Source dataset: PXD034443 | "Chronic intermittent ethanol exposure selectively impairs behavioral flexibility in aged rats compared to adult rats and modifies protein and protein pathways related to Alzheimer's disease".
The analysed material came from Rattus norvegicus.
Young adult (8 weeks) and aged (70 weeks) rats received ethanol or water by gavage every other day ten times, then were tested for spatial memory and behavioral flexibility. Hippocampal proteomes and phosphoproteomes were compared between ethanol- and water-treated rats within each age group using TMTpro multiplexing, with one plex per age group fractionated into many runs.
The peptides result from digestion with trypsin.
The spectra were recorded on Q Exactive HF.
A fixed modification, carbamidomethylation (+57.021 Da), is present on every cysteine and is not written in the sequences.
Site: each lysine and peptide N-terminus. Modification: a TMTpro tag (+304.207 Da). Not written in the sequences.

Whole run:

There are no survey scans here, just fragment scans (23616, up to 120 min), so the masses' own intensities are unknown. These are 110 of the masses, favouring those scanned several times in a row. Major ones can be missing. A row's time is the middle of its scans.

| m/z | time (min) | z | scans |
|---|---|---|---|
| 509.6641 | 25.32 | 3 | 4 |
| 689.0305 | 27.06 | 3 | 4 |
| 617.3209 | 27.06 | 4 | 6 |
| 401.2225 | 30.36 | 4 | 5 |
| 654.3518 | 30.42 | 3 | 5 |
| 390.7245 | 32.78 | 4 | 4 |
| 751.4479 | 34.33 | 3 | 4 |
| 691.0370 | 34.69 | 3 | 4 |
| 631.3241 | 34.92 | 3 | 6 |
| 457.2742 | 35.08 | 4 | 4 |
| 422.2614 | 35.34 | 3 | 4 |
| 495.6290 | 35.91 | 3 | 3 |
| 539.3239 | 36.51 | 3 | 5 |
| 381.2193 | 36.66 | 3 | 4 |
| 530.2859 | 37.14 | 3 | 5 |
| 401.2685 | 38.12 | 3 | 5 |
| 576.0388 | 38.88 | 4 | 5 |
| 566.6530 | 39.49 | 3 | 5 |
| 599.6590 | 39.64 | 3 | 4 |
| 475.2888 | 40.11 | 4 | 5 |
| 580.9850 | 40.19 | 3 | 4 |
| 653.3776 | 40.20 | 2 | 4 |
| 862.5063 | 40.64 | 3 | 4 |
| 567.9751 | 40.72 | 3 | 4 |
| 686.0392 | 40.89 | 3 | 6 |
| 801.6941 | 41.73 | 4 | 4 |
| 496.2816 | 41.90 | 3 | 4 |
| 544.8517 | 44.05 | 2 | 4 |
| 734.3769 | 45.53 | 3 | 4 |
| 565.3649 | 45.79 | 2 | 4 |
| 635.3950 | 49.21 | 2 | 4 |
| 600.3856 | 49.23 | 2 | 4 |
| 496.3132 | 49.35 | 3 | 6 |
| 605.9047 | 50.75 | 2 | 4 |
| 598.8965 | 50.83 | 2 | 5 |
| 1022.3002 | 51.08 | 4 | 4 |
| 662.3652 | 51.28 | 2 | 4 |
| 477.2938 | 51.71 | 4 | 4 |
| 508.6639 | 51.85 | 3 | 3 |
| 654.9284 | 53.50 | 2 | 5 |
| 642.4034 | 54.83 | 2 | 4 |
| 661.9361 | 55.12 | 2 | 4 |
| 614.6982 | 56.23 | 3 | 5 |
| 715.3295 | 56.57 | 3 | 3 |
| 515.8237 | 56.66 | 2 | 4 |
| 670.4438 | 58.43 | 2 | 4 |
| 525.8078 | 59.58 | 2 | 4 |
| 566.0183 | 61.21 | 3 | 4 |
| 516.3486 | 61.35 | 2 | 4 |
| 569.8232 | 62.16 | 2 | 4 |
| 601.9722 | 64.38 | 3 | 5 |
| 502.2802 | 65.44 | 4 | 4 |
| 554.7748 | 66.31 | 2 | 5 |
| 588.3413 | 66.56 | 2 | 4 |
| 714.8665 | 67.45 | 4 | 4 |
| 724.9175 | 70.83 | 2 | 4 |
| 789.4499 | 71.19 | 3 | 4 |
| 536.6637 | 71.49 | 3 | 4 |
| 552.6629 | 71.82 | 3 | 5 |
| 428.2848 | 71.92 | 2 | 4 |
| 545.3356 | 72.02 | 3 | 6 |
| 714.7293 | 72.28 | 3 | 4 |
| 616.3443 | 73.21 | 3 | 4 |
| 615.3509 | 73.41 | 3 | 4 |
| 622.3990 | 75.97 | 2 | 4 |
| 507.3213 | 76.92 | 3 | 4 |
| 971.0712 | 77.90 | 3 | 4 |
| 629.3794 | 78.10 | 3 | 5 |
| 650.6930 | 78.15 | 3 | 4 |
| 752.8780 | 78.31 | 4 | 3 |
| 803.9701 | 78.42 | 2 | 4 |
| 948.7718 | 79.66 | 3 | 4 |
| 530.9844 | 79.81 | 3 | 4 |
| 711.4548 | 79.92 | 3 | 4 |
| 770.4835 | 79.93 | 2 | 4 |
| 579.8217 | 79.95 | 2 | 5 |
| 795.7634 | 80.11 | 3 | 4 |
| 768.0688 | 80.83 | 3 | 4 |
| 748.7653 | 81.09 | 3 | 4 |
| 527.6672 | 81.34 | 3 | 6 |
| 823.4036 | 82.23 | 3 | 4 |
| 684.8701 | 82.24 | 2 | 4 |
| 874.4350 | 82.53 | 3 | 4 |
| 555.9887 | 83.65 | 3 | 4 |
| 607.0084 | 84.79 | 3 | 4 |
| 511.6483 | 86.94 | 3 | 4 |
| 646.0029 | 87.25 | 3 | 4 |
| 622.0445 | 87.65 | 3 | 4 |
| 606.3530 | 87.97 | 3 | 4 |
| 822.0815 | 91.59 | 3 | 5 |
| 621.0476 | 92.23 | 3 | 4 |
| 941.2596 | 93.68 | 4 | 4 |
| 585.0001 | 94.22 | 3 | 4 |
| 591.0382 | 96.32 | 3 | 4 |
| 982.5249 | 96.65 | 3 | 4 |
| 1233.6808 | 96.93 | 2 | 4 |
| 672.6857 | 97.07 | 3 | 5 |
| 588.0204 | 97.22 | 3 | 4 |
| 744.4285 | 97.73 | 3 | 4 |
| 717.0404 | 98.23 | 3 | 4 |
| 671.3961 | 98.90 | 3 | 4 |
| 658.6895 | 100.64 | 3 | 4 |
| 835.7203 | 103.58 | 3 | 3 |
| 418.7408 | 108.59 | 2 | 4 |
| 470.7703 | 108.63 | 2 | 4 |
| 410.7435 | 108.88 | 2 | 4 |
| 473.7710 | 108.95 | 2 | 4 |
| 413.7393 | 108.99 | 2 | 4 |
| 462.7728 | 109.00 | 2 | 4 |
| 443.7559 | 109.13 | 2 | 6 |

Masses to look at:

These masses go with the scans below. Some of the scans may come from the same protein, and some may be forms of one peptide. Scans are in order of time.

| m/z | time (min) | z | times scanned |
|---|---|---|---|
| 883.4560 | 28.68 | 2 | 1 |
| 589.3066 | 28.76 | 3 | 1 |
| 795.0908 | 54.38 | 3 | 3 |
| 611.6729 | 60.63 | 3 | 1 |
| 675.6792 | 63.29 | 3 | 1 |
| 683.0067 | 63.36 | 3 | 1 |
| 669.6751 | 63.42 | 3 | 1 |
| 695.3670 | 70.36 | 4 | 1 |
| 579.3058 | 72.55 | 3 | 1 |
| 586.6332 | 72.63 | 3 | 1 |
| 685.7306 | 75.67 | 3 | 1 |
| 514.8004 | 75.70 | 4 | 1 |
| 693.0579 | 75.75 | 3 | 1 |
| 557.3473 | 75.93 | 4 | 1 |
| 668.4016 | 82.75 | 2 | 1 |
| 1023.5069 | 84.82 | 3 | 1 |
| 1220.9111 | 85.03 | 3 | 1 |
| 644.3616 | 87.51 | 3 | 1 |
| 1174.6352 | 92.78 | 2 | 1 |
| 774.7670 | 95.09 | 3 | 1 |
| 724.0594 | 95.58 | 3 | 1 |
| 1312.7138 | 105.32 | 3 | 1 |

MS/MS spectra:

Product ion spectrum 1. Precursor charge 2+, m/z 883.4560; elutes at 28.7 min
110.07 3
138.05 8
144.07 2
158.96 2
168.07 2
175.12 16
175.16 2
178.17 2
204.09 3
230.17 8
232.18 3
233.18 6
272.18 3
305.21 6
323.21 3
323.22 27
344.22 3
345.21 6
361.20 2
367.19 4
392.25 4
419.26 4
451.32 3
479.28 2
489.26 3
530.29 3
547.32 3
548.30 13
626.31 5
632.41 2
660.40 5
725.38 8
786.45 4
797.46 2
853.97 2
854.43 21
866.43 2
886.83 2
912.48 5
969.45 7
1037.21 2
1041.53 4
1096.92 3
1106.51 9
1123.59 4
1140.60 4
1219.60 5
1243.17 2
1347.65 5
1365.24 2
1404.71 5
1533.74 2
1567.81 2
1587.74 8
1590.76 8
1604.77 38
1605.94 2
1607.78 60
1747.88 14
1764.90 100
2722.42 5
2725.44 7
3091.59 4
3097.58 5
ID: NQLHDEVHQWR 0.99
Source protein: Neuroendocrine convertase 2 (Pcsk2, P28841)
Fragment matches:
110.07 3 immonium H
138.05 8 ?
144.07 2 ?
158.96 2 ?
168.07 2 ?
175.12 16 y_1
175.16 2 ?
178.17 2 ?
204.09 3 ?
230.17 8 ?
232.18 3 ?
233.18 6 ?
272.18 3 ?
305.21 6 cleaved tag
323.21 3 ?
323.22 27 ?
344.22 3 ?
345.21 6 ?
361.20 2 y_2
367.19 4 ?
392.25 4 ?
419.26 4 b_1
451.32 3 ?
479.28 2 ?
489.26 3 y_3
530.29 3 b_2-NH3
547.32 3 b_2
548.30 13 ?
626.31 5 y_4
632.41 2 a_3
660.40 5 b_3
725.38 8 y_5
786.45 4 ?
797.46 2 b_4
853.97 2 ?
854.43 21 y_6
866.43 2 ?
886.83 2 ?
912.48 5 b_5
969.45 7 y_7
1037.21 2 ?
1041.53 4 b_6
1096.92 3 ?
1106.51 9 y_8
1123.59 4 ?
1140.60 4 b_7
1219.60 5 y_9
1243.17 2 ?
1347.65 5 y_10
1365.24 2 ?
1404.71 5 ?
1533.74 2 ?
1567.81 2 ?
1587.74 8 ?
1590.76 8 ?
1604.77 38 ?
1605.94 2 ?
1607.78 60 ?
1747.88 14 ?
1764.90 100 ?
2722.42 5 ?
2725.44 7 ?
3091.59 4 ?
3097.58 5 ?

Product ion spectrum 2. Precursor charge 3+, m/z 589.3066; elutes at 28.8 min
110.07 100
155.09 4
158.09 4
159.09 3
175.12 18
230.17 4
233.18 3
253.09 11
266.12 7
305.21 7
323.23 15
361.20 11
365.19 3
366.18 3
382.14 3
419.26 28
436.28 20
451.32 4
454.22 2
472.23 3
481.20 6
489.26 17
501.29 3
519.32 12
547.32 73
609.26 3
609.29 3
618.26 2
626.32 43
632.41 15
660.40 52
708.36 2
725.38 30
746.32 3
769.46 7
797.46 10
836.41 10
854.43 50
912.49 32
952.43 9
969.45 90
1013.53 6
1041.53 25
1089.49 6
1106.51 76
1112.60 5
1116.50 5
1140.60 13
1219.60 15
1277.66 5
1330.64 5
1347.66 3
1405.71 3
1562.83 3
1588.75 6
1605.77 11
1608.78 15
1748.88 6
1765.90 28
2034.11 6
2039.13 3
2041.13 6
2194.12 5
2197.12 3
Same neutral mass as scan 1, at another charge and at about the same time. The peaks in common include scan 1's y_3, y_4, y_5, y_6, y_7, y_8, y_9 and y_10.
ID: NQLHDEVHQWR 0.99
Source protein: Neuroendocrine convertase 2 (Pcsk2, P28841)
Fragment matches:
110.07 100 immonium H
155.09 4 ?
158.09 4 y_1-NH3
159.09 3 immonium W
175.12 18 y_1
230.17 4 ?
233.18 3 ?
253.09 11 HD internal
266.12 7 HQ internal
305.21 7 cleaved tag
323.23 15 ?
361.20 11 y_2
365.19 3 VHQ internal
366.18 3 LHD internal
382.14 3 HDE internal
419.26 28 b_1
436.28 20 ?
451.32 4 ?
454.22 2 ?
472.23 3 y_3-NH3
481.20 6 HDEV internal
489.26 17 y_3
501.29 3 ?
519.32 12 a_2
547.32 73 b_2
609.26 3 ?
609.29 3 y_4-NH3
618.26 2 ?
626.32 43 y_4
632.41 15 a_3
660.40 52 b_3
708.36 2 y_5-NH3
725.38 30 y_5
746.32 3 ?
769.46 7 a_4
797.46 10 b_4
836.41 10 y_6-H2O
854.43 50 y_6
912.49 32 b_5
952.43 9 y_7-NH3
969.45 90 y_7
1013.53 6 a_6
1041.53 25 b_6
1089.49 6 y_8-NH3
1106.51 76 y_8
1112.60 5 a_7
1116.50 5 ?
1140.60 13 b_7
1219.60 15 y_9
1277.66 5 b_8
1330.64 5 y_10-NH3
1347.66 3 y_10
1405.71 3 b_9
1562.83 3 ?
1588.75 6 ?
1605.77 11 ?
1608.78 15 ?
1748.88 6 ?
1765.90 28 precursor
2034.11 6 ?
2039.13 3 ?
2041.13 6 ?
2194.12 5 ?
2197.12 3 ?

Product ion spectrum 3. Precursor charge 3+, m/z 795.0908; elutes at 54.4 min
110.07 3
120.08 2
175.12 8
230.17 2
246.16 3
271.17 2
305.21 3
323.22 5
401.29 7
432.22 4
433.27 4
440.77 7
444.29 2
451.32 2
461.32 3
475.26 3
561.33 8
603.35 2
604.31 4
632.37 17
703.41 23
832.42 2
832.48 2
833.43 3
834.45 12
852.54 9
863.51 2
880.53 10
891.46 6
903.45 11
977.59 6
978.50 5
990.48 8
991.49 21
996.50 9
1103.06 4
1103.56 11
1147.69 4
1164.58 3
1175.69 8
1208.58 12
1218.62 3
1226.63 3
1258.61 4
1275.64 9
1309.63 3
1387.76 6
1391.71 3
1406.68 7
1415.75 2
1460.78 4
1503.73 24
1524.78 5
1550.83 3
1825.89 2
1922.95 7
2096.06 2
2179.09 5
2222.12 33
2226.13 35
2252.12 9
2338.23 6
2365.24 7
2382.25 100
ID: RPPPQPPTPDYTESDILR 0.99
Source protein: SH2 domain-containing adapter protein D (Shd, A0A8I6ACG0)
Fragment matches:
110.07 3 ?
120.08 2 ?
175.12 8 y_1
230.17 2 ?
246.16 3 ?
271.17 2 y_2-NH3
305.21 3 cleaved tag
323.22 5 ?
401.29 7 y_3
432.22 4 ?
433.27 4 ?
440.77 7 b_5++
444.29 2 ?
451.32 2 ?
461.32 3 b_1
475.26 3 ?
561.33 8 ?
603.35 2 y_5
604.31 4 ?
632.37 17 ?
703.41 23 ?
832.42 2 ?
832.48 2 ?
833.43 3 ?
834.45 12 ?
852.54 9 a_5
863.51 2 b_5-NH3
880.53 10 b_5
891.46 6 ?
903.45 11 ?
977.59 6 b_6
978.50 5 y_8-H2O
990.48 8 ?
991.49 21 ?
996.50 9 y_8
1103.06 4 ?
1103.56 11 ?
1147.69 4 a_8
1164.58 3 ?
1175.69 8 b_8
1208.58 12 y_10
1218.62 3 ?
1226.63 3 ?
1258.61 4 ?
1275.64 9 ?
1309.63 3 y_11
1387.76 6 b_10
1391.71 3 ?
1406.68 7 y_12
1415.75 2 ?
1460.78 4 ?
1503.73 24 y_13
1524.78 5 ?
1550.83 3 b_11
1825.89 2 y_16
1922.95 7 y_17
2096.06 2 b_16
2179.09 5 ?
2222.12 33 ?
2226.13 35 ?
2252.12 9 ?
2338.23 6 ?
2365.24 7 ?
2382.25 100 ?

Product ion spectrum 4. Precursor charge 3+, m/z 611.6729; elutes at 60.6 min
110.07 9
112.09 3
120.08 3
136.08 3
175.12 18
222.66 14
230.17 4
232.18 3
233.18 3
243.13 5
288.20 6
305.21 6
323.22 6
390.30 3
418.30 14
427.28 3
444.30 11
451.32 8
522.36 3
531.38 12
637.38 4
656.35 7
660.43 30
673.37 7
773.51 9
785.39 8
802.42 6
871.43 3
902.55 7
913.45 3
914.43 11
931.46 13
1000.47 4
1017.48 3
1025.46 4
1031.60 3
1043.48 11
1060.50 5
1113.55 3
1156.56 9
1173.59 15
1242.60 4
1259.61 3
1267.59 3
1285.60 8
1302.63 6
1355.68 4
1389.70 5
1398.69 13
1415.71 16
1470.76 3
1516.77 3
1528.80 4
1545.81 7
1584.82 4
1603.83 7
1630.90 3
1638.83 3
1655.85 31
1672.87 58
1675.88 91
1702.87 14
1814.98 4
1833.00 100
ID: ILELEEENDRLR 0.99
Source protein: Golgin B1 (Golgb1, G3V6A8)
Fragment matches:
110.07 9 ?
112.09 3 immonium R-NH3
120.08 3 ?
136.08 3 ?
175.12 18 y_1
222.66 14 y_3++
230.17 4 ?
232.18 3 ?
233.18 3 ?
243.13 5 LE internal
288.20 6 y_2
305.21 6 cleaved tag
323.22 6 ?
390.30 3 a_1
418.30 14 b_1
427.28 3 y_3-NH3
444.30 11 y_3
451.32 8 ?
522.36 3 ?
531.38 12 b_2
637.38 4 ?
656.35 7 y_5-NH3
660.43 30 b_3
673.37 7 y_5
773.51 9 b_4
785.39 8 y_6-NH3
802.42 6 y_6
871.43 3 ?
902.55 7 b_5
913.45 3 y_7-H2O
914.43 11 y_7-NH3
931.46 13 y_7
1000.47 4 ?
1017.48 3 ?
1025.46 4 ?
1031.60 3 b_6
1043.48 11 y_8-NH3
1060.50 5 y_8
1113.55 3 ?
1156.56 9 y_9-NH3
1173.59 15 y_9
1242.60 4 ?
1259.61 3 ?
1267.59 3 ?
1285.60 8 y_10-NH3
1302.63 6 y_10
1355.68 4 ?
1389.70 5 b_9
1398.69 13 y_11-NH3
1415.71 16 y_11
1470.76 3 ?
1516.77 3 ?
1528.80 4 ?
1545.81 7 b_10
1584.82 4 ?
1603.83 7 ?
1630.90 3 ?
1638.83 3 ?
1655.85 31 ?
1672.87 58 ?
1675.88 91 ?
1702.87 14 ?
1814.98 4 ?
1833.00 100 precursor

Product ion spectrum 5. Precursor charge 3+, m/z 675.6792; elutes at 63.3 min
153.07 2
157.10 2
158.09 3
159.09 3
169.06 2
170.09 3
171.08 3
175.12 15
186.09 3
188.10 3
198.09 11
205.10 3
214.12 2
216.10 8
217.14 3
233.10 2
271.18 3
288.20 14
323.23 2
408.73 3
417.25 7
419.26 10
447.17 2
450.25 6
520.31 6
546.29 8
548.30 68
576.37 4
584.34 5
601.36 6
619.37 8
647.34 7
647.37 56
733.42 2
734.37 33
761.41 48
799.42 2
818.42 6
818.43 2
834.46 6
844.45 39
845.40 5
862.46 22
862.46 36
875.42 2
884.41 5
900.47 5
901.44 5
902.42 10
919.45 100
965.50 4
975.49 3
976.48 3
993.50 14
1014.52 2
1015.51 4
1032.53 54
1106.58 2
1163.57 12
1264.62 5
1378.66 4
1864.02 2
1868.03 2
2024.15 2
ID: NEVNTMLGQSTEELR 0.99
Source protein: Apolipoprotein E (Apoe, P02650)
Fragment matches:
153.07 2 ?
157.10 2 ?
158.09 3 y_1-NH3
159.09 3 ?
169.06 2 ?
170.09 3 ?
171.08 3 ?
175.12 15 y_1
186.09 3 GQ internal
188.10 3 NT-CO internal
198.09 11 NT-H2O internal
205.10 3 TM-CO internal
214.12 2 VN internal
216.10 8 NT internal
217.14 3 ?
233.10 2 TM internal
271.18 3 y_2-NH3
288.20 14 y_2
323.23 2 ?
408.73 3 ?
417.25 7 y_3
419.26 10 b_1
447.17 2 STEE internal
450.25 6 ?
520.31 6 a_2
546.29 8 y_4
548.30 68 b_2
576.37 4 ?
584.34 5 ?
601.36 6 ?
619.37 8 a_3
647.34 7 y_5
647.37 56 b_3
733.42 2 a_4
734.37 33 y_6
761.41 48 b_4
799.42 2 ?
818.42 6 ?
818.43 2 ?
834.46 6 a_5
844.45 39 b_5-H2O
845.40 5 y_7-NH3
862.46 22 b_5
862.46 36 ?
875.42 2 ?
884.41 5 ?
900.47 5 ?
901.44 5 y_8-H2O
902.42 10 y_8-NH3
919.45 100 y_8
965.50 4 a_6
975.49 3 b_6-H2O
976.48 3 b_6-NH3
993.50 14 b_6
1014.52 2 y_9-H2O
1015.51 4 y_9-NH3
1032.53 54 y_9
1106.58 2 b_7
1163.57 12 y_10
1264.62 5 y_11
1378.66 4 y_12
1864.02 2 ?
1868.03 2 ?
2024.15 2 ?

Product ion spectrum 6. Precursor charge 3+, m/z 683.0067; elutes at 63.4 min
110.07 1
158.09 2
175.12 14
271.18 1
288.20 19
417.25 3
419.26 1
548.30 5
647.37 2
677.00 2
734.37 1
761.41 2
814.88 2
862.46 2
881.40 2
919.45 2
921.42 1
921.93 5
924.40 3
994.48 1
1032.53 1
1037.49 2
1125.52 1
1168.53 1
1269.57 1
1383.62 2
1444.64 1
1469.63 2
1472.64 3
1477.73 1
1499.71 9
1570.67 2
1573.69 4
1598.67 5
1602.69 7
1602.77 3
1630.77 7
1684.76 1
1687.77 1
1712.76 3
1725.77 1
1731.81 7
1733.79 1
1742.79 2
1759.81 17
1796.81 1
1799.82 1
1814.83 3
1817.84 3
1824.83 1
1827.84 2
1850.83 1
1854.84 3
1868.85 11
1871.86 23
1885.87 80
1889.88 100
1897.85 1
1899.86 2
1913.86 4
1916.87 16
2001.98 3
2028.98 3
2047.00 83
ID: none found

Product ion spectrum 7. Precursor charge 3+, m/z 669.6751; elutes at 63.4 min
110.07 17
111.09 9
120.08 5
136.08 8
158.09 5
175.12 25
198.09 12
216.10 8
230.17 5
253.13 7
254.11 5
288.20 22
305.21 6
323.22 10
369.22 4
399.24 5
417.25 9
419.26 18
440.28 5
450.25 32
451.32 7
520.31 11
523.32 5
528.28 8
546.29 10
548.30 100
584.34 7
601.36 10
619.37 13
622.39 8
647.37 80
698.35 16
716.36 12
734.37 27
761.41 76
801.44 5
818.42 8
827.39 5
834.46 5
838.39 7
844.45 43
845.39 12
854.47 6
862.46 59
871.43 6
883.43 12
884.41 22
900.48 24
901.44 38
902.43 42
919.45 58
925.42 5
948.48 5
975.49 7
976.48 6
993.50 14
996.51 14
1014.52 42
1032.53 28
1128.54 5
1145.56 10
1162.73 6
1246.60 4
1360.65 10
ID: unidentified

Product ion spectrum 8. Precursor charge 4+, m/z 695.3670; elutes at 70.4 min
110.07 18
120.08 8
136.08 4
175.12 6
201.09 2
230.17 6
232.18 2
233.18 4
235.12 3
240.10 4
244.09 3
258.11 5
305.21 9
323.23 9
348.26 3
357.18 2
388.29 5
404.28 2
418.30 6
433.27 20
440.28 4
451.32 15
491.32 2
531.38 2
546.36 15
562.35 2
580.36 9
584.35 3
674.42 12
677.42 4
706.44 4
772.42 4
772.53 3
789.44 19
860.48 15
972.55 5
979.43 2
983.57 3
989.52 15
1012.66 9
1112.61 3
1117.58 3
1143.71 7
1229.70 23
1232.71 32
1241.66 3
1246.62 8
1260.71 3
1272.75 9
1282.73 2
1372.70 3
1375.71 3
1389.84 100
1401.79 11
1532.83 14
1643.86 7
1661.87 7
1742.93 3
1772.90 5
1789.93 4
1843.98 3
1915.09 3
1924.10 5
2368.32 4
ID: QLQDAEQEMEEMKEK 0.99
Source protein: Golgin B1 (Golgb1, G3V6A8)
Fragment matches:
110.07 18 ?
120.08 8 ?
136.08 4 ?
175.12 6 ?
201.09 2 ?
230.17 6 ?
232.18 2 ?
233.18 4 ?
235.12 3 ?
240.10 4 ?
244.09 3 ?
258.11 5 ?
305.21 9 cleaved tag
323.23 9 ?
348.26 3 ?
357.18 2 LQD internal
388.29 5 ?
404.28 2 ?
418.30 6 ?
433.27 20 b_1
440.28 4 ?
451.32 15 y_1
491.32 2 ?
531.38 2 ?
546.36 15 b_2
562.35 2 y_2-H2O
580.36 9 y_2
584.35 3 ?
674.42 12 b_3
677.42 4 ?
706.44 4 ?
772.42 4 b_4-NH3
772.53 3 ?
789.44 19 b_4
860.48 15 b_5
972.55 5 ?
979.43 2 ?
983.57 3 ?
989.52 15 b_6
1012.66 9 y_3
1112.61 3 ?
1117.58 3 b_7
1143.71 7 y_4
1229.70 23 ?
1232.71 32 ?
1241.66 3 ?
1246.62 8 b_8
1260.71 3 ?
1272.75 9 y_5
1282.73 2 ?
1372.70 3 ?
1375.71 3 ?
1389.84 100 ?
1401.79 11 y_6
1532.83 14 y_7
1643.86 7 y_8-H2O
1661.87 7 y_8
1742.93 3 ?
1772.90 5 y_9-NH3
1789.93 4 y_9
1843.98 3 ?
1915.09 3 ?
1924.10 5 ?
2368.32 4 ?

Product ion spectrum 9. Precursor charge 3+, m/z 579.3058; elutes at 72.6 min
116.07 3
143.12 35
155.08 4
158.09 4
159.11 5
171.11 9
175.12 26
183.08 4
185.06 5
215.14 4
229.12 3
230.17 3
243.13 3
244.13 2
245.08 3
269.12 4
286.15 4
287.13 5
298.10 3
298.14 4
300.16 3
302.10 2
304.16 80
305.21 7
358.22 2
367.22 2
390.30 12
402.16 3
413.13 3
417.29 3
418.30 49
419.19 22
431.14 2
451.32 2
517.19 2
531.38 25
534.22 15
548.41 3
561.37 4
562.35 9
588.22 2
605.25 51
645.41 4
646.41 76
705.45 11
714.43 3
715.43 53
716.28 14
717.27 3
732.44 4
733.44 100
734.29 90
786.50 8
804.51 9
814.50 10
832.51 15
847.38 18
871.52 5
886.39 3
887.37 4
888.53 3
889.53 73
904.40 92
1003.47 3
ID: ILDSVGIEADDER 0.99
Source protein: Large ribosomal subunit protein P2 (Rplp2, P02401)
Fragment matches:
116.07 3 ?
143.12 35 GI-CO internal
155.08 4 ?
158.09 4 y_1-NH3
159.11 5 ?
171.11 9 GI internal
175.12 26 y_1
183.08 4 ?
185.06 5 ?
215.14 4 IE-CO internal
229.12 3 LD internal
230.17 3 ?
243.13 3 IE internal
244.13 2 SVG internal
245.08 3 DE internal
269.12 4 ?
286.15 4 y_2-H2O
287.13 5 y_2-NH3
298.10 3 ?
298.14 4 ?
300.16 3 GIE internal
302.10 2 ADD internal
304.16 80 y_2
305.21 7 cleaved tag
358.22 2 ?
367.22 2 ?
390.30 12 a_1
402.16 3 y_3-NH3
413.13 3 ?
417.29 3 ?
418.30 49 b_1
419.19 22 y_3
431.14 2 EADD internal
451.32 2 ?
517.19 2 y_4-NH3
531.38 25 b_2
534.22 15 y_4
548.41 3 ?
561.37 4 ?
562.35 9 ?
588.22 2 y_5-NH3
605.25 51 y_5
645.41 4 ?
646.41 76 b_3
705.45 11 a_4
714.43 3 ?
715.43 53 b_4-H2O
716.28 14 y_6-H2O
717.27 3 y_6-NH3
732.44 4 ?
733.44 100 b_4
734.29 90 y_6
786.50 8 ?
804.51 9 a_5
814.50 10 b_5-H2O
832.51 15 b_5
847.38 18 y_7
871.52 5 b_6-H2O
886.39 3 y_8-H2O
887.37 4 y_8-NH3
888.53 3 ?
889.53 73 b_6
904.40 92 y_8
1003.47 3 y_9

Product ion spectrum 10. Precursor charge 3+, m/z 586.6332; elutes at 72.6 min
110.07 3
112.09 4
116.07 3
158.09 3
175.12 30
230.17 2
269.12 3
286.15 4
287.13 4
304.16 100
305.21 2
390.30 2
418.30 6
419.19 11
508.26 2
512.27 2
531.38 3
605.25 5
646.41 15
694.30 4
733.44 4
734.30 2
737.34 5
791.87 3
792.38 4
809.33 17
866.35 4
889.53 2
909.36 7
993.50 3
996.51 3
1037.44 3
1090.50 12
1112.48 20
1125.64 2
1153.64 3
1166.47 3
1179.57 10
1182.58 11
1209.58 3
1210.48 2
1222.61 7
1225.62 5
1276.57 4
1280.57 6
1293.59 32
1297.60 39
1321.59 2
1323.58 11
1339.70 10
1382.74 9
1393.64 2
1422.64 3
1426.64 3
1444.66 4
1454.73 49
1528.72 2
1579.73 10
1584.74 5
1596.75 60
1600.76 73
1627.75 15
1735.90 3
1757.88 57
ID: none found

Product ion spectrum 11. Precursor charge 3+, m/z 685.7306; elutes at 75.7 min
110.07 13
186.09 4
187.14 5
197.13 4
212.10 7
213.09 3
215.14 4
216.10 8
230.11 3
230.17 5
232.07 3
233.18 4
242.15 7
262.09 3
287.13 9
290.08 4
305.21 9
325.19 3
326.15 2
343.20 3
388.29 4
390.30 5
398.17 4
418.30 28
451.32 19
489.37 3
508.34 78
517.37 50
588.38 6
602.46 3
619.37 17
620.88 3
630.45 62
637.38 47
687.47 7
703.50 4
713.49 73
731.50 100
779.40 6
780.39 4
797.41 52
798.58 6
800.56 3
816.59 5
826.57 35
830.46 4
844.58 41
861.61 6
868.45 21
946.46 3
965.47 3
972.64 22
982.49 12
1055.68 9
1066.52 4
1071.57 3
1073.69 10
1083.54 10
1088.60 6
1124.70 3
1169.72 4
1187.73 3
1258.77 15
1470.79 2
ID: LVLTLQTNACEGK 0.99
Source protein: Neuroendocrine convertase 2 (Pcsk2, P28841)
Fragment matches:
110.07 13 ?
186.09 4 NA internal
187.14 5 LT-CO internal
197.13 4 LT-H2O internal
212.10 7 QT-H2O internal
213.09 3 ?
215.14 4 LT internal
216.10 8 TN internal
230.11 3 QT internal
230.17 5 ?
232.07 3 AC internal
233.18 4 ?
242.15 7 LQ internal
262.09 3 CE-CO internal
287.13 9 TNA internal
290.08 4 CE internal
305.21 9 cleaved tag
325.19 3 TLQ-H2O internal
326.15 2 ?
343.20 3 TLQ internal
388.29 4 ?
390.30 5 a_1
398.17 4 ?
418.30 28 b_1
451.32 19 y_1
489.37 3 a_2
508.34 78 y_2
517.37 50 b_2
588.38 6 ?
602.46 3 a_3
619.37 17 y_3-H2O
620.88 3 ?
630.45 62 b_3
637.38 47 y_3
687.47 7 ?
703.50 4 a_4
713.49 73 b_4-H2O
731.50 100 b_4
779.40 6 y_4-H2O
780.39 4 y_4-NH3
797.41 52 y_4
798.58 6 ?
800.56 3 ?
816.59 5 a_5
826.57 35 b_5-H2O
830.46 4 ?
844.58 41 b_5
861.61 6 ?
868.45 21 y_5
946.46 3 ?
965.47 3 y_6-NH3
972.64 22 b_6
982.49 12 y_6
1055.68 9 b_7-H2O
1066.52 4 y_7-NH3
1071.57 3 ?
1073.69 10 b_7
1083.54 10 y_7
1088.60 6 ?
1124.70 3 ?
1169.72 4 b_8-H2O
1187.73 3 b_8
1258.77 15 b_9
1470.79 2 ?

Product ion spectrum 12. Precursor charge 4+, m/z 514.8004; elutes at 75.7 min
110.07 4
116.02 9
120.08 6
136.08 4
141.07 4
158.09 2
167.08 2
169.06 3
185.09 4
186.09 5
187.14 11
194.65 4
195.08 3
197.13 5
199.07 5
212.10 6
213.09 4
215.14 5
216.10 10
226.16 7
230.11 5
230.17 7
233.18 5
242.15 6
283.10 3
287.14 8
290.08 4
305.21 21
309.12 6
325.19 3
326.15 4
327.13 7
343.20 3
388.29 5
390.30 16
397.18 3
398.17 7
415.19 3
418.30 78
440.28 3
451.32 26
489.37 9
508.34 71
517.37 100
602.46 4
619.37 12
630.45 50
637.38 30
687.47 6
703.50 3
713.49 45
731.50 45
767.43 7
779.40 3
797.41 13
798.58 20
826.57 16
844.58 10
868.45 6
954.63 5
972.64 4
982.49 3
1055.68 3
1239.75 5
ID: LVLTLQTNACEGK at M+1 0.99
Source protein: Neuroendocrine convertase 2 (Pcsk2, P28841)
Fragment matches:
110.07 4 ?
116.02 9 ?
120.08 6 ?
136.08 4 ?
141.07 4 ?
158.09 2 NA-CO internal
167.08 2 ?
169.06 3 ?
185.09 4 ?
186.09 5 NA internal
187.14 11 LT-CO internal
194.65 4 ?
195.08 3 ?
197.13 5 LT-H2O internal
199.07 5 ?
212.10 6 QT-H2O internal
213.09 4 ?
215.14 5 LT internal
216.10 10 TN internal
226.16 7 y_1++
230.11 5 QT internal
230.17 7 ?
233.18 5 ?
242.15 6 LQ internal
283.10 3 ?
287.14 8 TNA internal
290.08 4 CE internal
305.21 21 cleaved tag
309.12 6 ?
325.19 3 TLQ-H2O internal
326.15 4 ?
327.13 7 ?
343.20 3 TLQ internal
388.29 5 ?
390.30 16 a_1
397.18 3 ?
398.17 7 ?
415.19 3 QTNA internal
418.30 78 b_1
440.28 3 ?
451.32 26 y_1
489.37 9 a_2
508.34 71 y_2
517.37 100 b_2
602.46 4 a_3
619.37 12 y_3-H2O
630.45 50 b_3
637.38 30 y_3
687.47 6 ?
703.50 3 a_4
713.49 45 b_4-H2O
731.50 45 b_4
767.43 7 ?
779.40 3 y_4-H2O
797.41 13 y_4
798.58 20 ?
826.57 16 b_5-H2O
844.58 10 b_5
868.45 6 y_5
954.63 5 b_6-H2O
972.64 4 b_6
982.49 3 y_6
1055.68 3 b_7-H2O
1239.75 5 ?

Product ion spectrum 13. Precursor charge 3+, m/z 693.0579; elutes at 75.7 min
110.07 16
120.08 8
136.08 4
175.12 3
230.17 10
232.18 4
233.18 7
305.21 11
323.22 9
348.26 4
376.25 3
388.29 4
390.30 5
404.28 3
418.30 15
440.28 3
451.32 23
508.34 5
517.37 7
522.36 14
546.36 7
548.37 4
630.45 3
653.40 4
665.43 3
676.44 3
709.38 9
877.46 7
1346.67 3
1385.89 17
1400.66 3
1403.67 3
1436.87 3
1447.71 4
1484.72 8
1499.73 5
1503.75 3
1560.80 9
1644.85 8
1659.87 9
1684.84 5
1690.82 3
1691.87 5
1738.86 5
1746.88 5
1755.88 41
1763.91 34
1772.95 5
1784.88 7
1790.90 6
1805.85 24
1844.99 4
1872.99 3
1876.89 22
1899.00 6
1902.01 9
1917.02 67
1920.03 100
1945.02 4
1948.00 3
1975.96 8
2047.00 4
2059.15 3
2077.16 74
ID: LVLTLQTNACEGK plus a sodium ion in place of a proton (+21.982 Da), site not determined 0.40
Source protein: Neuroendocrine convertase 2 (Pcsk2, P28841), if the peptide is right
Fragment matches:
110.07 16 ?
120.08 8 ?
136.08 4 ?
175.12 3 ?
230.17 10 ?
232.18 4 ?
233.18 7 ?
305.21 11 cleaved tag
323.22 9 ?
348.26 4 ?
376.25 3 ?
388.29 4 ?
390.30 5 a_1
404.28 3 ?
418.30 15 b_1
440.28 3 ?
451.32 23 y_1
508.34 5 y_2
517.37 7 b_2
522.36 14 ?
546.36 7 ?
548.37 4 ?
630.45 3 b_3
653.40 4 ?
665.43 3 ?
676.44 3 ?
709.38 9 ?
877.46 7 ?
1346.67 3 y_9
1385.89 17 ?
1400.66 3 ?
1403.67 3 ?
1436.87 3 ?
1447.71 4 y_10
1484.72 8 ?
1499.73 5 ?
1503.75 3 ?
1560.80 9 y_11
1644.85 8 ?
1659.87 9 y_12
1684.84 5 ?
1690.82 3 ?
1691.87 5 ?
1738.86 5 ?
1746.88 5 ?
1755.88 41 ?
1763.91 34 ?
1772.95 5 ?
1784.88 7 ?
1790.90 6 ?
1805.85 24 ?
1844.99 4 ?
1872.99 3 ?
1876.89 22 ?
1899.00 6 ?
1902.01 9 ?
1917.02 67 ?
1920.03 100 ?
1945.02 4 ?
1948.00 3 ?
1975.96 8 ?
2047.00 4 ?
2059.15 3 ?
2077.16 74 precursor

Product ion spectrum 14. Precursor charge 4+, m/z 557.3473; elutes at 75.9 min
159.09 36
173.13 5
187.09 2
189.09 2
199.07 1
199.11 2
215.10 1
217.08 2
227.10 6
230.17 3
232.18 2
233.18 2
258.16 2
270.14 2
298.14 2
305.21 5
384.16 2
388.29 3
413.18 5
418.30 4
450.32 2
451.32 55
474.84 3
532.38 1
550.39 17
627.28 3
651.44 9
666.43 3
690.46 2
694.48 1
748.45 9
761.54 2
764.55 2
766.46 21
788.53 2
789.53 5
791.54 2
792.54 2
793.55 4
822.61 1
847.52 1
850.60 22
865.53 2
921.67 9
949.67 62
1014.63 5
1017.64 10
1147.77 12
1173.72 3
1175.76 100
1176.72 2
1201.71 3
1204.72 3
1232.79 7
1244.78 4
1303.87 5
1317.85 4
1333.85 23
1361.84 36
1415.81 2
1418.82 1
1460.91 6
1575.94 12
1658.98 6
ID: LKVPEWVDTVK 0.99
Source protein: Small ribosomal subunit protein eS19 (Rps19, P17074)
Fragment matches:
159.09 36 immonium W
173.13 5 ?
187.09 2 ?
189.09 2 DT-CO internal
199.07 1 DT-H2O internal
199.11 2 PE-CO internal
215.10 1 VD internal
217.08 2 DT internal
227.10 6 PE internal
230.17 3 ?
232.18 2 ?
233.18 2 ?
258.16 2 ?
270.14 2 ?
298.14 2 ?
305.21 5 cleaved tag
384.16 2 ?
388.29 3 ?
413.18 5 PEW internal
418.30 4 b_1
450.32 2 ?
451.32 55 y_1
474.84 3 ?
532.38 1 y_2-H2O
550.39 17 y_2
627.28 3 PEWVD internal
651.44 9 y_3
666.43 3 ?
690.46 2 ?
694.48 1 ?
748.45 9 y_4-H2O
761.54 2 ?
764.55 2 ?
766.46 21 y_4
788.53 2 ?
789.53 5 ?
791.54 2 ?
792.54 2 ?
793.55 4 ?
822.61 1 a_2
847.52 1 y_5-H2O
850.60 22 b_2
865.53 2 y_5
921.67 9 a_3
949.67 62 b_3
1014.63 5 ?
1017.64 10 ?
1147.77 12 a_5
1173.72 3 ?
1175.76 100 b_5
1176.72 2 ?
1201.71 3 ?
1204.72 3 ?
1232.79 7 ?
1244.78 4 ?
1303.87 5 ?
1317.85 4 ?
1333.85 23 a_6
1361.84 36 b_6
1415.81 2 ?
1418.82 1 ?
1460.91 6 b_7
1575.94 12 b_8
1658.98 6 b_9-H2O

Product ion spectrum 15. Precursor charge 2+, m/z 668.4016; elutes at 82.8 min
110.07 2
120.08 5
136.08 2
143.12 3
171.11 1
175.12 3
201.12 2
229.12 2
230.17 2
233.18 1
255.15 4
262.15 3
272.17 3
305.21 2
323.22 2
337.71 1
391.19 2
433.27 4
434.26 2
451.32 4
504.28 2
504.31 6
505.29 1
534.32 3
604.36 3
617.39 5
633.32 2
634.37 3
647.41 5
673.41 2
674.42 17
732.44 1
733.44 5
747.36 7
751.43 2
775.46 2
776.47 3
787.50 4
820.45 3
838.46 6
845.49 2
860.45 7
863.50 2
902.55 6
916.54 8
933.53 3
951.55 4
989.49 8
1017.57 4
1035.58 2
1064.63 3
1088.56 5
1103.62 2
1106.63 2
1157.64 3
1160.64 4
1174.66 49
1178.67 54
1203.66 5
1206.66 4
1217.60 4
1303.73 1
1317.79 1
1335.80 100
ID: EAVFSLLPR 0.90
Source protein: EGF domain-specific O-linked N-acetylglucosamine transferase (Eogt, Q5NDL0)
Fragment matches:
110.07 2 ?
120.08 5 immonium F
136.08 2 ?
143.12 3 ?
171.11 1 ?
175.12 3 y_1
201.12 2 ?
229.12 2 ?
230.17 2 ?
233.18 1 ?
255.15 4 y_2-NH3
262.15 3 ?
272.17 3 y_2
305.21 2 cleaved tag
323.22 2 ?
337.71 1 ?
391.19 2 ?
433.27 4 ?
434.26 2 b_1
451.32 4 ?
504.28 2 ?
504.31 6 ?
505.29 1 b_2
534.32 3 ?
604.36 3 b_3
617.39 5 ?
633.32 2 ?
634.37 3 ?
647.41 5 ?
673.41 2 ?
674.42 17 ?
732.44 1 y_6
733.44 5 ?
747.36 7 ?
751.43 2 b_4
775.46 2 ?
776.47 3 ?
787.50 4 ?
820.45 3 b_5-H2O
838.46 6 b_5
845.49 2 ?
860.45 7 ?
863.50 2 ?
902.55 6 y_8
916.54 8 ?
933.53 3 b_6-H2O
951.55 4 b_6
989.49 8 ?
1017.57 4 ?
1035.58 2 ?
1064.63 3 b_7
1088.56 5 ?
1103.62 2 ?
1106.63 2 ?
1157.64 3 ?
1160.64 4 ?
1174.66 49 ?
1178.67 54 ?
1203.66 5 ?
1206.66 4 ?
1217.60 4 ?
1303.73 1 ?
1317.79 1 ?
1335.80 100 precursor

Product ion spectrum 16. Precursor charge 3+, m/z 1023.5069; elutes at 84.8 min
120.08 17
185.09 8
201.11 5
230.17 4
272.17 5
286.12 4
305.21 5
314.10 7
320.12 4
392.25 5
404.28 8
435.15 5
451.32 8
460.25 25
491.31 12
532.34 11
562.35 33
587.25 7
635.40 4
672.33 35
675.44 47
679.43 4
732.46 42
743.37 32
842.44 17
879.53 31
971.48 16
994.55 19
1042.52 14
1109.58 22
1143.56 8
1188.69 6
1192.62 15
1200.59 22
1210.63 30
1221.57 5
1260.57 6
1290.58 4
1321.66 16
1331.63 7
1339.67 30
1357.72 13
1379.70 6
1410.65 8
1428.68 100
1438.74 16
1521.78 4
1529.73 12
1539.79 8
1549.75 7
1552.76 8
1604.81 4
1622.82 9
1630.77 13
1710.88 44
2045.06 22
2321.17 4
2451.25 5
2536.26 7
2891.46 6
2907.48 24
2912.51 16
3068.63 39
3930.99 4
ID: SVALGFDDTEVTTPMGTAEVAPDTSPR 0.99
Source protein: Adenylate cyclase type 6 (Adcy6, Q03343)
Fragment matches:
120.08 17 immonium F
185.09 8 SP internal
201.11 5 ?
230.17 4 ?
272.17 5 y_2
286.12 4 PMG internal
305.21 5 cleaved tag
314.10 7 ?
320.12 4 GFD internal
392.25 5 b_1
404.28 8 ?
435.15 5 GFDD internal
451.32 8 ?
460.25 25 y_4
491.31 12 b_2
532.34 11 ?
562.35 33 b_3
587.25 7 PMGTAE internal
635.40 4 ?
672.33 35 y_6
675.44 47 b_4
679.43 4 ?
732.46 42 b_5
743.37 32 y_7
842.44 17 y_8
879.53 31 b_6
971.48 16 y_9
994.55 19 b_7
1042.52 14 y_10
1109.58 22 b_8
1143.56 8 y_11
1188.69 6 ?
1192.62 15 b_9-H2O
1200.59 22 y_12
1210.63 30 b_9
1221.57 5 ?
1260.57 6 ?
1290.58 4 ?
1321.66 16 b_10-H2O
1331.63 7 y_13
1339.67 30 b_10
1357.72 13 ?
1379.70 6 ?
1410.65 8 ?
1428.68 100 y_14
1438.74 16 b_11
1521.78 4 b_12-H2O
1529.73 12 y_15
1539.79 8 b_12
1549.75 7 ?
1552.76 8 ?
1604.81 4 ?
1622.82 9 b_13-H2O
1630.77 13 y_16
1710.88 44 ?
2045.06 22 ?
2321.17 4 ?
2451.25 5 ?
2536.26 7 ?
2891.46 6 ?
2907.48 24 ?
2912.51 16 ?
3068.63 39 ?
3930.99 4 ?

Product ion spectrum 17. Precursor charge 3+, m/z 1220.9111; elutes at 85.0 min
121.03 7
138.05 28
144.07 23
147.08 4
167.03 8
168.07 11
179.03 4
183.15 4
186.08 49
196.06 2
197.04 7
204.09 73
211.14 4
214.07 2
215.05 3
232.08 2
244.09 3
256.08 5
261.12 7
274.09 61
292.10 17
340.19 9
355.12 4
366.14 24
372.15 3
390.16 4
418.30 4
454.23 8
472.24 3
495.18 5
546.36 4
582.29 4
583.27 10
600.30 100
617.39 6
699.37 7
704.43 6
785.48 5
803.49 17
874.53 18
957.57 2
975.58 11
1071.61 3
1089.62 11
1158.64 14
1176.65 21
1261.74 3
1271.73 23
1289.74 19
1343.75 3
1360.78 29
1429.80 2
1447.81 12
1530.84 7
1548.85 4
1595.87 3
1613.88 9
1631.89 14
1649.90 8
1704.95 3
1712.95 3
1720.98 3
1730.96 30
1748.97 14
ID: unidentified

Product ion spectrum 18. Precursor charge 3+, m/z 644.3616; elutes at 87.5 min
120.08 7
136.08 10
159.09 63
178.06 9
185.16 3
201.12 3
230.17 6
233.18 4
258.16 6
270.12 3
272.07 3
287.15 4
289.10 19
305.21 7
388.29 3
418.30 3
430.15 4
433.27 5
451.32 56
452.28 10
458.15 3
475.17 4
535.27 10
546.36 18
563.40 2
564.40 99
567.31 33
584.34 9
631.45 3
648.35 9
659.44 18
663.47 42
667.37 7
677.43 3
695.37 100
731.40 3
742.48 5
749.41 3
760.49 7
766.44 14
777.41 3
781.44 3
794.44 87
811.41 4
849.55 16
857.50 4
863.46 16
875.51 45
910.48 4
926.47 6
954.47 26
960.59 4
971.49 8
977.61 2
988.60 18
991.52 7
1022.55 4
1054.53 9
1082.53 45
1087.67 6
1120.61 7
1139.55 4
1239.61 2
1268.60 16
ID: FDQVCQWVLK 0.99
Source protein: Serine/threonine-protein kinase mTOR (Mtor, P42346)
Fragment matches:
120.08 7 immonium F
136.08 10 ?
159.09 63 immonium W
178.06 9 ?
185.16 3 ?
201.12 3 ?
230.17 6 ?
233.18 4 ?
258.16 6 ?
270.12 3 ?
272.07 3 ?
287.15 4 ?
289.10 19 CQ internal
305.21 7 cleaved tag
388.29 3 ?
418.30 3 ?
430.15 4 ?
433.27 5 ?
451.32 56 y_1
452.28 10 b_1
458.15 3 ?
475.17 4 CQW internal
535.27 10 ?
546.36 18 ?
563.40 2 ?
564.40 99 y_2
567.31 33 b_2
584.34 9 ?
631.45 3 ?
648.35 9 ?
659.44 18 ?
663.47 42 y_3
667.37 7 a_3
677.43 3 ?
695.37 100 b_3
731.40 3 ?
742.48 5 ?
749.41 3 ?
760.49 7 ?
766.44 14 a_4
777.41 3 b_4-NH3
781.44 3 ?
794.44 87 b_4
811.41 4 ?
849.55 16 y_4
857.50 4 ?
863.46 16 ?
875.51 45 ?
910.48 4 ?
926.47 6 a_5
954.47 26 b_5
960.59 4 y_5-NH3
971.49 8 ?
977.61 2 y_5
988.60 18 ?
991.52 7 ?
1022.55 4 ?
1054.53 9 a_6
1082.53 45 b_6
1087.67 6 ?
1120.61 7 y_6-NH3
1139.55 4 ?
1239.61 2 ?
1268.60 16 b_7

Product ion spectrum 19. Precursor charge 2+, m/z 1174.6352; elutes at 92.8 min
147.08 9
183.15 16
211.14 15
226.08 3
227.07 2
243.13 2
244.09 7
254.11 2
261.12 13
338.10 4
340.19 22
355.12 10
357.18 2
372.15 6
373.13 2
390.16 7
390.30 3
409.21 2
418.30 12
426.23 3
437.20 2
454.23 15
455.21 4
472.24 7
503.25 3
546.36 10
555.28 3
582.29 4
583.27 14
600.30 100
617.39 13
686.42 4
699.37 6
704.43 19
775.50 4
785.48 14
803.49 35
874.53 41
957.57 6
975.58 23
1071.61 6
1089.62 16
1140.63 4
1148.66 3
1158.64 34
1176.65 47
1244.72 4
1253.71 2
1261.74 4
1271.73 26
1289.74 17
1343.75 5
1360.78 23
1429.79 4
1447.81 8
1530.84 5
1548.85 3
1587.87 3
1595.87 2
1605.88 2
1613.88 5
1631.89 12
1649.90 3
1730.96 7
ID: IQASVATNSIASTTVPLENQ 0.99
Source protein: Apolipoprotein E (Apoe, P02650)
Fragment matches:
147.08 9 y_1
183.15 16 PL-CO internal
211.14 15 PL internal
226.08 3 ?
227.07 2 ?
243.13 2 LE internal
244.09 7 y_2-NH3
254.11 2 ?
261.12 13 y_2
338.10 4 ?
340.19 22 PLE internal
355.12 10 ?
357.18 2 LEN internal
372.15 6 y_3-H2O
373.13 2 y_3-NH3
390.16 7 y_3
390.30 3 a_1
409.21 2 ?
418.30 12 b_1
426.23 3 ?
437.20 2 ?
454.23 15 PLEN internal
455.21 4 ?
472.24 7 ?
503.25 3 y_4
546.36 10 b_2
555.28 3 ?
582.29 4 y_5-H2O
583.27 14 y_5-NH3
600.30 100 y_5
617.39 13 b_3
686.42 4 b_4-H2O
699.37 6 y_6
704.43 19 b_4
775.50 4 a_5
785.48 14 b_5-H2O
803.49 35 b_5
874.53 41 b_6
957.57 6 b_7-H2O
975.58 23 b_7
1071.61 6 b_8-H2O
1089.62 16 b_8
1140.63 4 ?
1148.66 3 a_9
1158.64 34 b_9-H2O
1176.65 47 b_9
1244.72 4 ?
1253.71 2 ?
1261.74 4 a_10
1271.73 26 b_10-H2O
1289.74 17 b_10
1343.75 5 b_11-NH3
1360.78 23 b_11
1429.79 4 b_12-H2O
1447.81 8 b_12
1530.84 5 b_13-H2O
1548.85 3 b_13
1587.87 3 ?
1595.87 2 ?
1605.88 2 ?
1613.88 5 ?
1631.89 12 b_14-H2O
1649.90 3 b_14
1730.96 7 b_15-H2O

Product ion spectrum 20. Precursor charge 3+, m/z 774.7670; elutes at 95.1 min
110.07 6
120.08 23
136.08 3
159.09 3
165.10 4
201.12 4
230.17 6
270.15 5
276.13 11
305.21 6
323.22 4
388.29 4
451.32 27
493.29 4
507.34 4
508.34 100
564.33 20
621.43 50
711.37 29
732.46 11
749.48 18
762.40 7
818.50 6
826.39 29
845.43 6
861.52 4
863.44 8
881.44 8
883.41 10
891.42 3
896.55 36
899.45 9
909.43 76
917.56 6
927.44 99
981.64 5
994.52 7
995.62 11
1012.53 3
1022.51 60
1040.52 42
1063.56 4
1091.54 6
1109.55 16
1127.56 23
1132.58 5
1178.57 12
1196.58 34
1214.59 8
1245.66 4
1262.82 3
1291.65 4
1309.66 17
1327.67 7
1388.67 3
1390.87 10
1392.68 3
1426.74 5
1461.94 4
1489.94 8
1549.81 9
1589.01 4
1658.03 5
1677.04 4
ID: STAM(+15.99)DTLSSLVFQLGK 0.99
Source protein: Serine/threonine-protein kinase mTOR (Mtor, P42346)
Fragment matches:
110.07 6 ?
120.08 23 immonium F
136.08 3 ?
159.09 3 ?
165.10 4 ?
201.12 4 LS internal
230.17 6 ?
270.15 5 ?
276.13 11 FQ internal
305.21 6 cleaved tag
323.22 4 ?
388.29 4 ?
451.32 27 y_1
493.29 4 b_2
507.34 4 ?
508.34 100 y_2
564.33 20 b_3
621.43 50 y_3
711.37 29 b_4
732.46 11 y_4-NH3
749.48 18 y_4
762.40 7 b_5-CH4SO
818.50 6 ?
826.39 29 b_5
845.43 6 ?
861.52 4 ?
863.44 8 b_6-CH4SO
881.44 8 ?
883.41 10 ?
891.42 3 ?
896.55 36 y_5
899.45 9 a_6
909.43 76 b_6-H2O
917.56 6 ?
927.44 99 b_6
981.64 5 ?
994.52 7 ?
995.62 11 y_6
1012.53 3 a_7
1022.51 60 b_7-H2O
1040.52 42 b_7
1063.56 4 b_8-CH4SO
1091.54 6 ?
1109.55 16 b_8-H2O
1127.56 23 b_8
1132.58 5 ?
1178.57 12 ?
1196.58 34 b_9-H2O
1214.59 8 b_9
1245.66 4 ?
1262.82 3 ?
1291.65 4 ?
1309.66 17 b_10-H2O
1327.67 7 b_10
1388.67 3 ?
1390.87 10 ?
1392.68 3 ?
1426.74 5 b_11
1461.94 4 ?
1489.94 8 ?
1549.81 9 ?
1589.01 4 ?
1658.03 5 ?
1677.04 4 ?

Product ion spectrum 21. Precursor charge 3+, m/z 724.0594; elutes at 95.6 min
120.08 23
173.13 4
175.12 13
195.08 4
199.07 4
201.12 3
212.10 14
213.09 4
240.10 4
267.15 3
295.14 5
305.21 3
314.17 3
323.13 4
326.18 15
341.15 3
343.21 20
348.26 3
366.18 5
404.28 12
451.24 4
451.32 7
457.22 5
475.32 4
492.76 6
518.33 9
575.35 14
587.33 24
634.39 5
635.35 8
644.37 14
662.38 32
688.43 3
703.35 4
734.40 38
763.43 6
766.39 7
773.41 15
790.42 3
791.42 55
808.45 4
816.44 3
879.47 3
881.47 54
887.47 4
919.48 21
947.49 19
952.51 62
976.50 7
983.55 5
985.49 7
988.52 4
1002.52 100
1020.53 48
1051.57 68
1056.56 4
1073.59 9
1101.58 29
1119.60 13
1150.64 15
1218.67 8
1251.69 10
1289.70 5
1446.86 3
ID: VNGSEQTVVAFFIMPAR 0.99
Source protein: Glycogen [starch] synthase, muscle (Gys1, A2RRU1)
Fragment matches:
120.08 23 immonium F
173.13 4 TV-CO internal
175.12 13 y_1
195.08 4 ?
199.07 4 ?
201.12 3 TV internal
212.10 14 ?
213.09 4 ?
240.10 4 ?
267.15 3 FF-CO internal
295.14 5 FF internal
305.21 3 cleaved tag
314.17 3 ?
323.13 4 ?
326.18 15 y_3-NH3
341.15 3 ?
343.21 20 y_3
348.26 3 ?
366.18 5 AFF internal
404.28 12 b_1
451.24 4 ?
451.32 7 ?
457.22 5 y_4-NH3
475.32 4 ?
492.76 6 ?
518.33 9 b_2
575.35 14 b_3
587.33 24 y_5
634.39 5 a_4
635.35 8 ?
644.37 14 b_4-H2O
662.38 32 b_4
688.43 3 ?
703.35 4 ?
734.40 38 y_6
763.43 6 a_5
766.39 7 ?
773.41 15 b_5-H2O
790.42 3 ?
791.42 55 b_5
808.45 4 ?
816.44 3 ?
879.47 3 ?
881.47 54 y_7
887.47 4 ?
919.48 21 b_6
947.49 19 ?
952.51 62 y_8
976.50 7 ?
983.55 5 ?
985.49 7 ?
988.52 4 ?
1002.52 100 b_7-H2O
1020.53 48 b_7
1051.57 68 y_9
1056.56 4 ?
1073.59 9 ?
1101.58 29 b_8-H2O
1119.60 13 b_8
1150.64 15 y_10
1218.67 8 b_9
1251.69 10 y_11
1289.70 5 b_10
1446.86 3 ?

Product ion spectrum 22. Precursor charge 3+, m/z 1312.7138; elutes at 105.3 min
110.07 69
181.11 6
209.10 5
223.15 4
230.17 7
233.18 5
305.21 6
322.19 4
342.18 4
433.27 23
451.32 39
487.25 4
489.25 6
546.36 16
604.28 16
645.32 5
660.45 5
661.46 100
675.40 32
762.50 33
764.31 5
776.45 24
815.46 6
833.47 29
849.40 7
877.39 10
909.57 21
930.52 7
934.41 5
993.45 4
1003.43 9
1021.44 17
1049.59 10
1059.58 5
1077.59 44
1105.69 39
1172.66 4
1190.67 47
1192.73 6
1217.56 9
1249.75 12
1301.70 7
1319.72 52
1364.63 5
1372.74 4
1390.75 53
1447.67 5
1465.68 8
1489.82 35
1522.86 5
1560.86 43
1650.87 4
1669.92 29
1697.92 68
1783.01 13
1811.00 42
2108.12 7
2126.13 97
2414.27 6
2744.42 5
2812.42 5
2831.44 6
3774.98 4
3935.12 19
ID: QIETGPFLEAVAHLPPFFDCLGSPVFTPIK 0.99
Source protein: Glycolipid transfer protein (GLTP, B0BNM9)
Fragment matches:
110.07 69 immonium H
181.11 6 AH-CO internal
209.10 5 AH internal
223.15 4 ?
230.17 7 ?
233.18 5 ?
305.21 6 cleaved tag
322.19 4 AHL internal
342.18 4 PPF internal
433.27 23 b_1
451.32 39 y_1
487.25 4 PFLE internal
489.25 6 PPFF internal
546.36 16 b_2
604.28 16 PPFFD internal
645.32 5 ?
660.45 5 ?
661.46 100 y_3
675.40 32 b_3
762.50 33 y_4
764.31 5 PPFFDC internal
776.45 24 b_4
815.46 6 b_5-H2O
833.47 29 b_5
849.40 7 ?
877.39 10 ?
909.57 21 y_5
930.52 7 b_6
934.41 5 ?
993.45 4 ?
1003.43 9 ?
1021.44 17 ?
1049.59 10 a_7
1059.58 5 b_7-H2O
1077.59 44 b_7
1105.69 39 y_7
1172.66 4 b_8-H2O
1190.67 47 b_8
1192.73 6 y_8
1217.56 9 ?
1249.75 12 y_9
1301.70 7 b_9-H2O
1319.72 52 b_9
1364.63 5 ?
1372.74 4 b_10-H2O
1390.75 53 b_10
1447.67 5 ?
1465.68 8 ?
1489.82 35 b_11
1522.86 5 y_11
1560.86 43 b_12
1650.87 4 ?
1669.92 29 a_13
1697.92 68 b_13
1783.01 13 a_14
1811.00 42 b_14
2108.12 7 y_16-H2O
2126.13 97 y_16
2414.27 6 b_19
2744.42 5 b_22
2812.42 5 ?
2831.44 6 b_23
3774.98 4 ?
3935.12 19 ?

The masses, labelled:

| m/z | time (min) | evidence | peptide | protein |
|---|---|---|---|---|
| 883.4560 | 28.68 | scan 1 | NQLHDEVHQWR | Pcsk2 |
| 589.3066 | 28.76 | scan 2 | NQLHDEVHQWR | Pcsk2 |
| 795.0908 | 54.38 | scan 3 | RPPPQPPTPDYTESDILR | Shd |
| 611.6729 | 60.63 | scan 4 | ILELEEENDRLR | Golgb1 |
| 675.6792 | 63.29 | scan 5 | NEVNTMLGQSTEELR | Apoe |
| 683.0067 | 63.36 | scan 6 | unassigned | - |
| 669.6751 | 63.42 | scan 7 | unassigned | - |
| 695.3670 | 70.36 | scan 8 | QLQDAEQEMEEMKEK | Golgb1 |
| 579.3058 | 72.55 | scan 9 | ILDSVGIEADDER | Rplp2 |
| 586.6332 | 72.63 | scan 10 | unassigned | - |
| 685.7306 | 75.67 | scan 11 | LVLTLQTNACEGK | Pcsk2 |
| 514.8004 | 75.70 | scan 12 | LVLTLQTNACEGK at M+1 | Pcsk2 |
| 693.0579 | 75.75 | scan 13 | LVLTLQTNACEGK, carrying a sodium ion in place of a proton (+21.982 Da) at an undetermined site (only a guess) | Pcsk2, if the peptide is right |
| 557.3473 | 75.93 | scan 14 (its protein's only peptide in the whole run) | LKVPEWVDTVK | Rps19 (rests on one peptide) |
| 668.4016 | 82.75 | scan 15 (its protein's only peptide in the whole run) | EAVFSLLPR | Eogt (rests on one peptide) |
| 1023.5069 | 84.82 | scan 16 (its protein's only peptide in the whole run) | SVALGFDDTEVTTPMGTAEVAPDTSPR | Adcy6 (rests on one peptide) |
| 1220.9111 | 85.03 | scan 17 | unassigned | - |
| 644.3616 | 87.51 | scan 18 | FDQVCQWVLK | Mtor |
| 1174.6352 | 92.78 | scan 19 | IQASVATNSIASTTVPLENQ | Apoe |
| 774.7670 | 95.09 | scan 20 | STAM(+15.99)DTLSSLVFQLGK | Mtor |
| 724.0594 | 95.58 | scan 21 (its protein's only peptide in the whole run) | VNGSEQTVVAFFIMPAR | Gys1 (rests on one peptide) |
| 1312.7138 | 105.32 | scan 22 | QIETGPFLEAVAHLPPFFDCLGSPVFTPIK | GLTP |

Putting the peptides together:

- Scans 1, 2, 11 and 12: 2 peptides of Neuroendocrine convertase 2 (Pcsk2, P28841). These scans cover residues 419-429 and 484-496 of its 637 residues. Scan 13 may belong here too.
- Scans 4 and 8: 2 peptides of Golgin B1 (Golgb1, G3V6A8). These scans cover residues 1641-1655 and 1667-1678 of its 3228 residues.
- Scans 5 and 19: 2 peptides of Apolipoprotein E (Apoe, P02650). These scans cover residues 130-144 and 293-312 of its 312 residues.
- Scans 18 and 20: 2 peptides of Serine/threonine-protein kinase mTOR (Mtor, P42346). These scans cover residues 370-379 and 1171-1186 of its 2549 residues.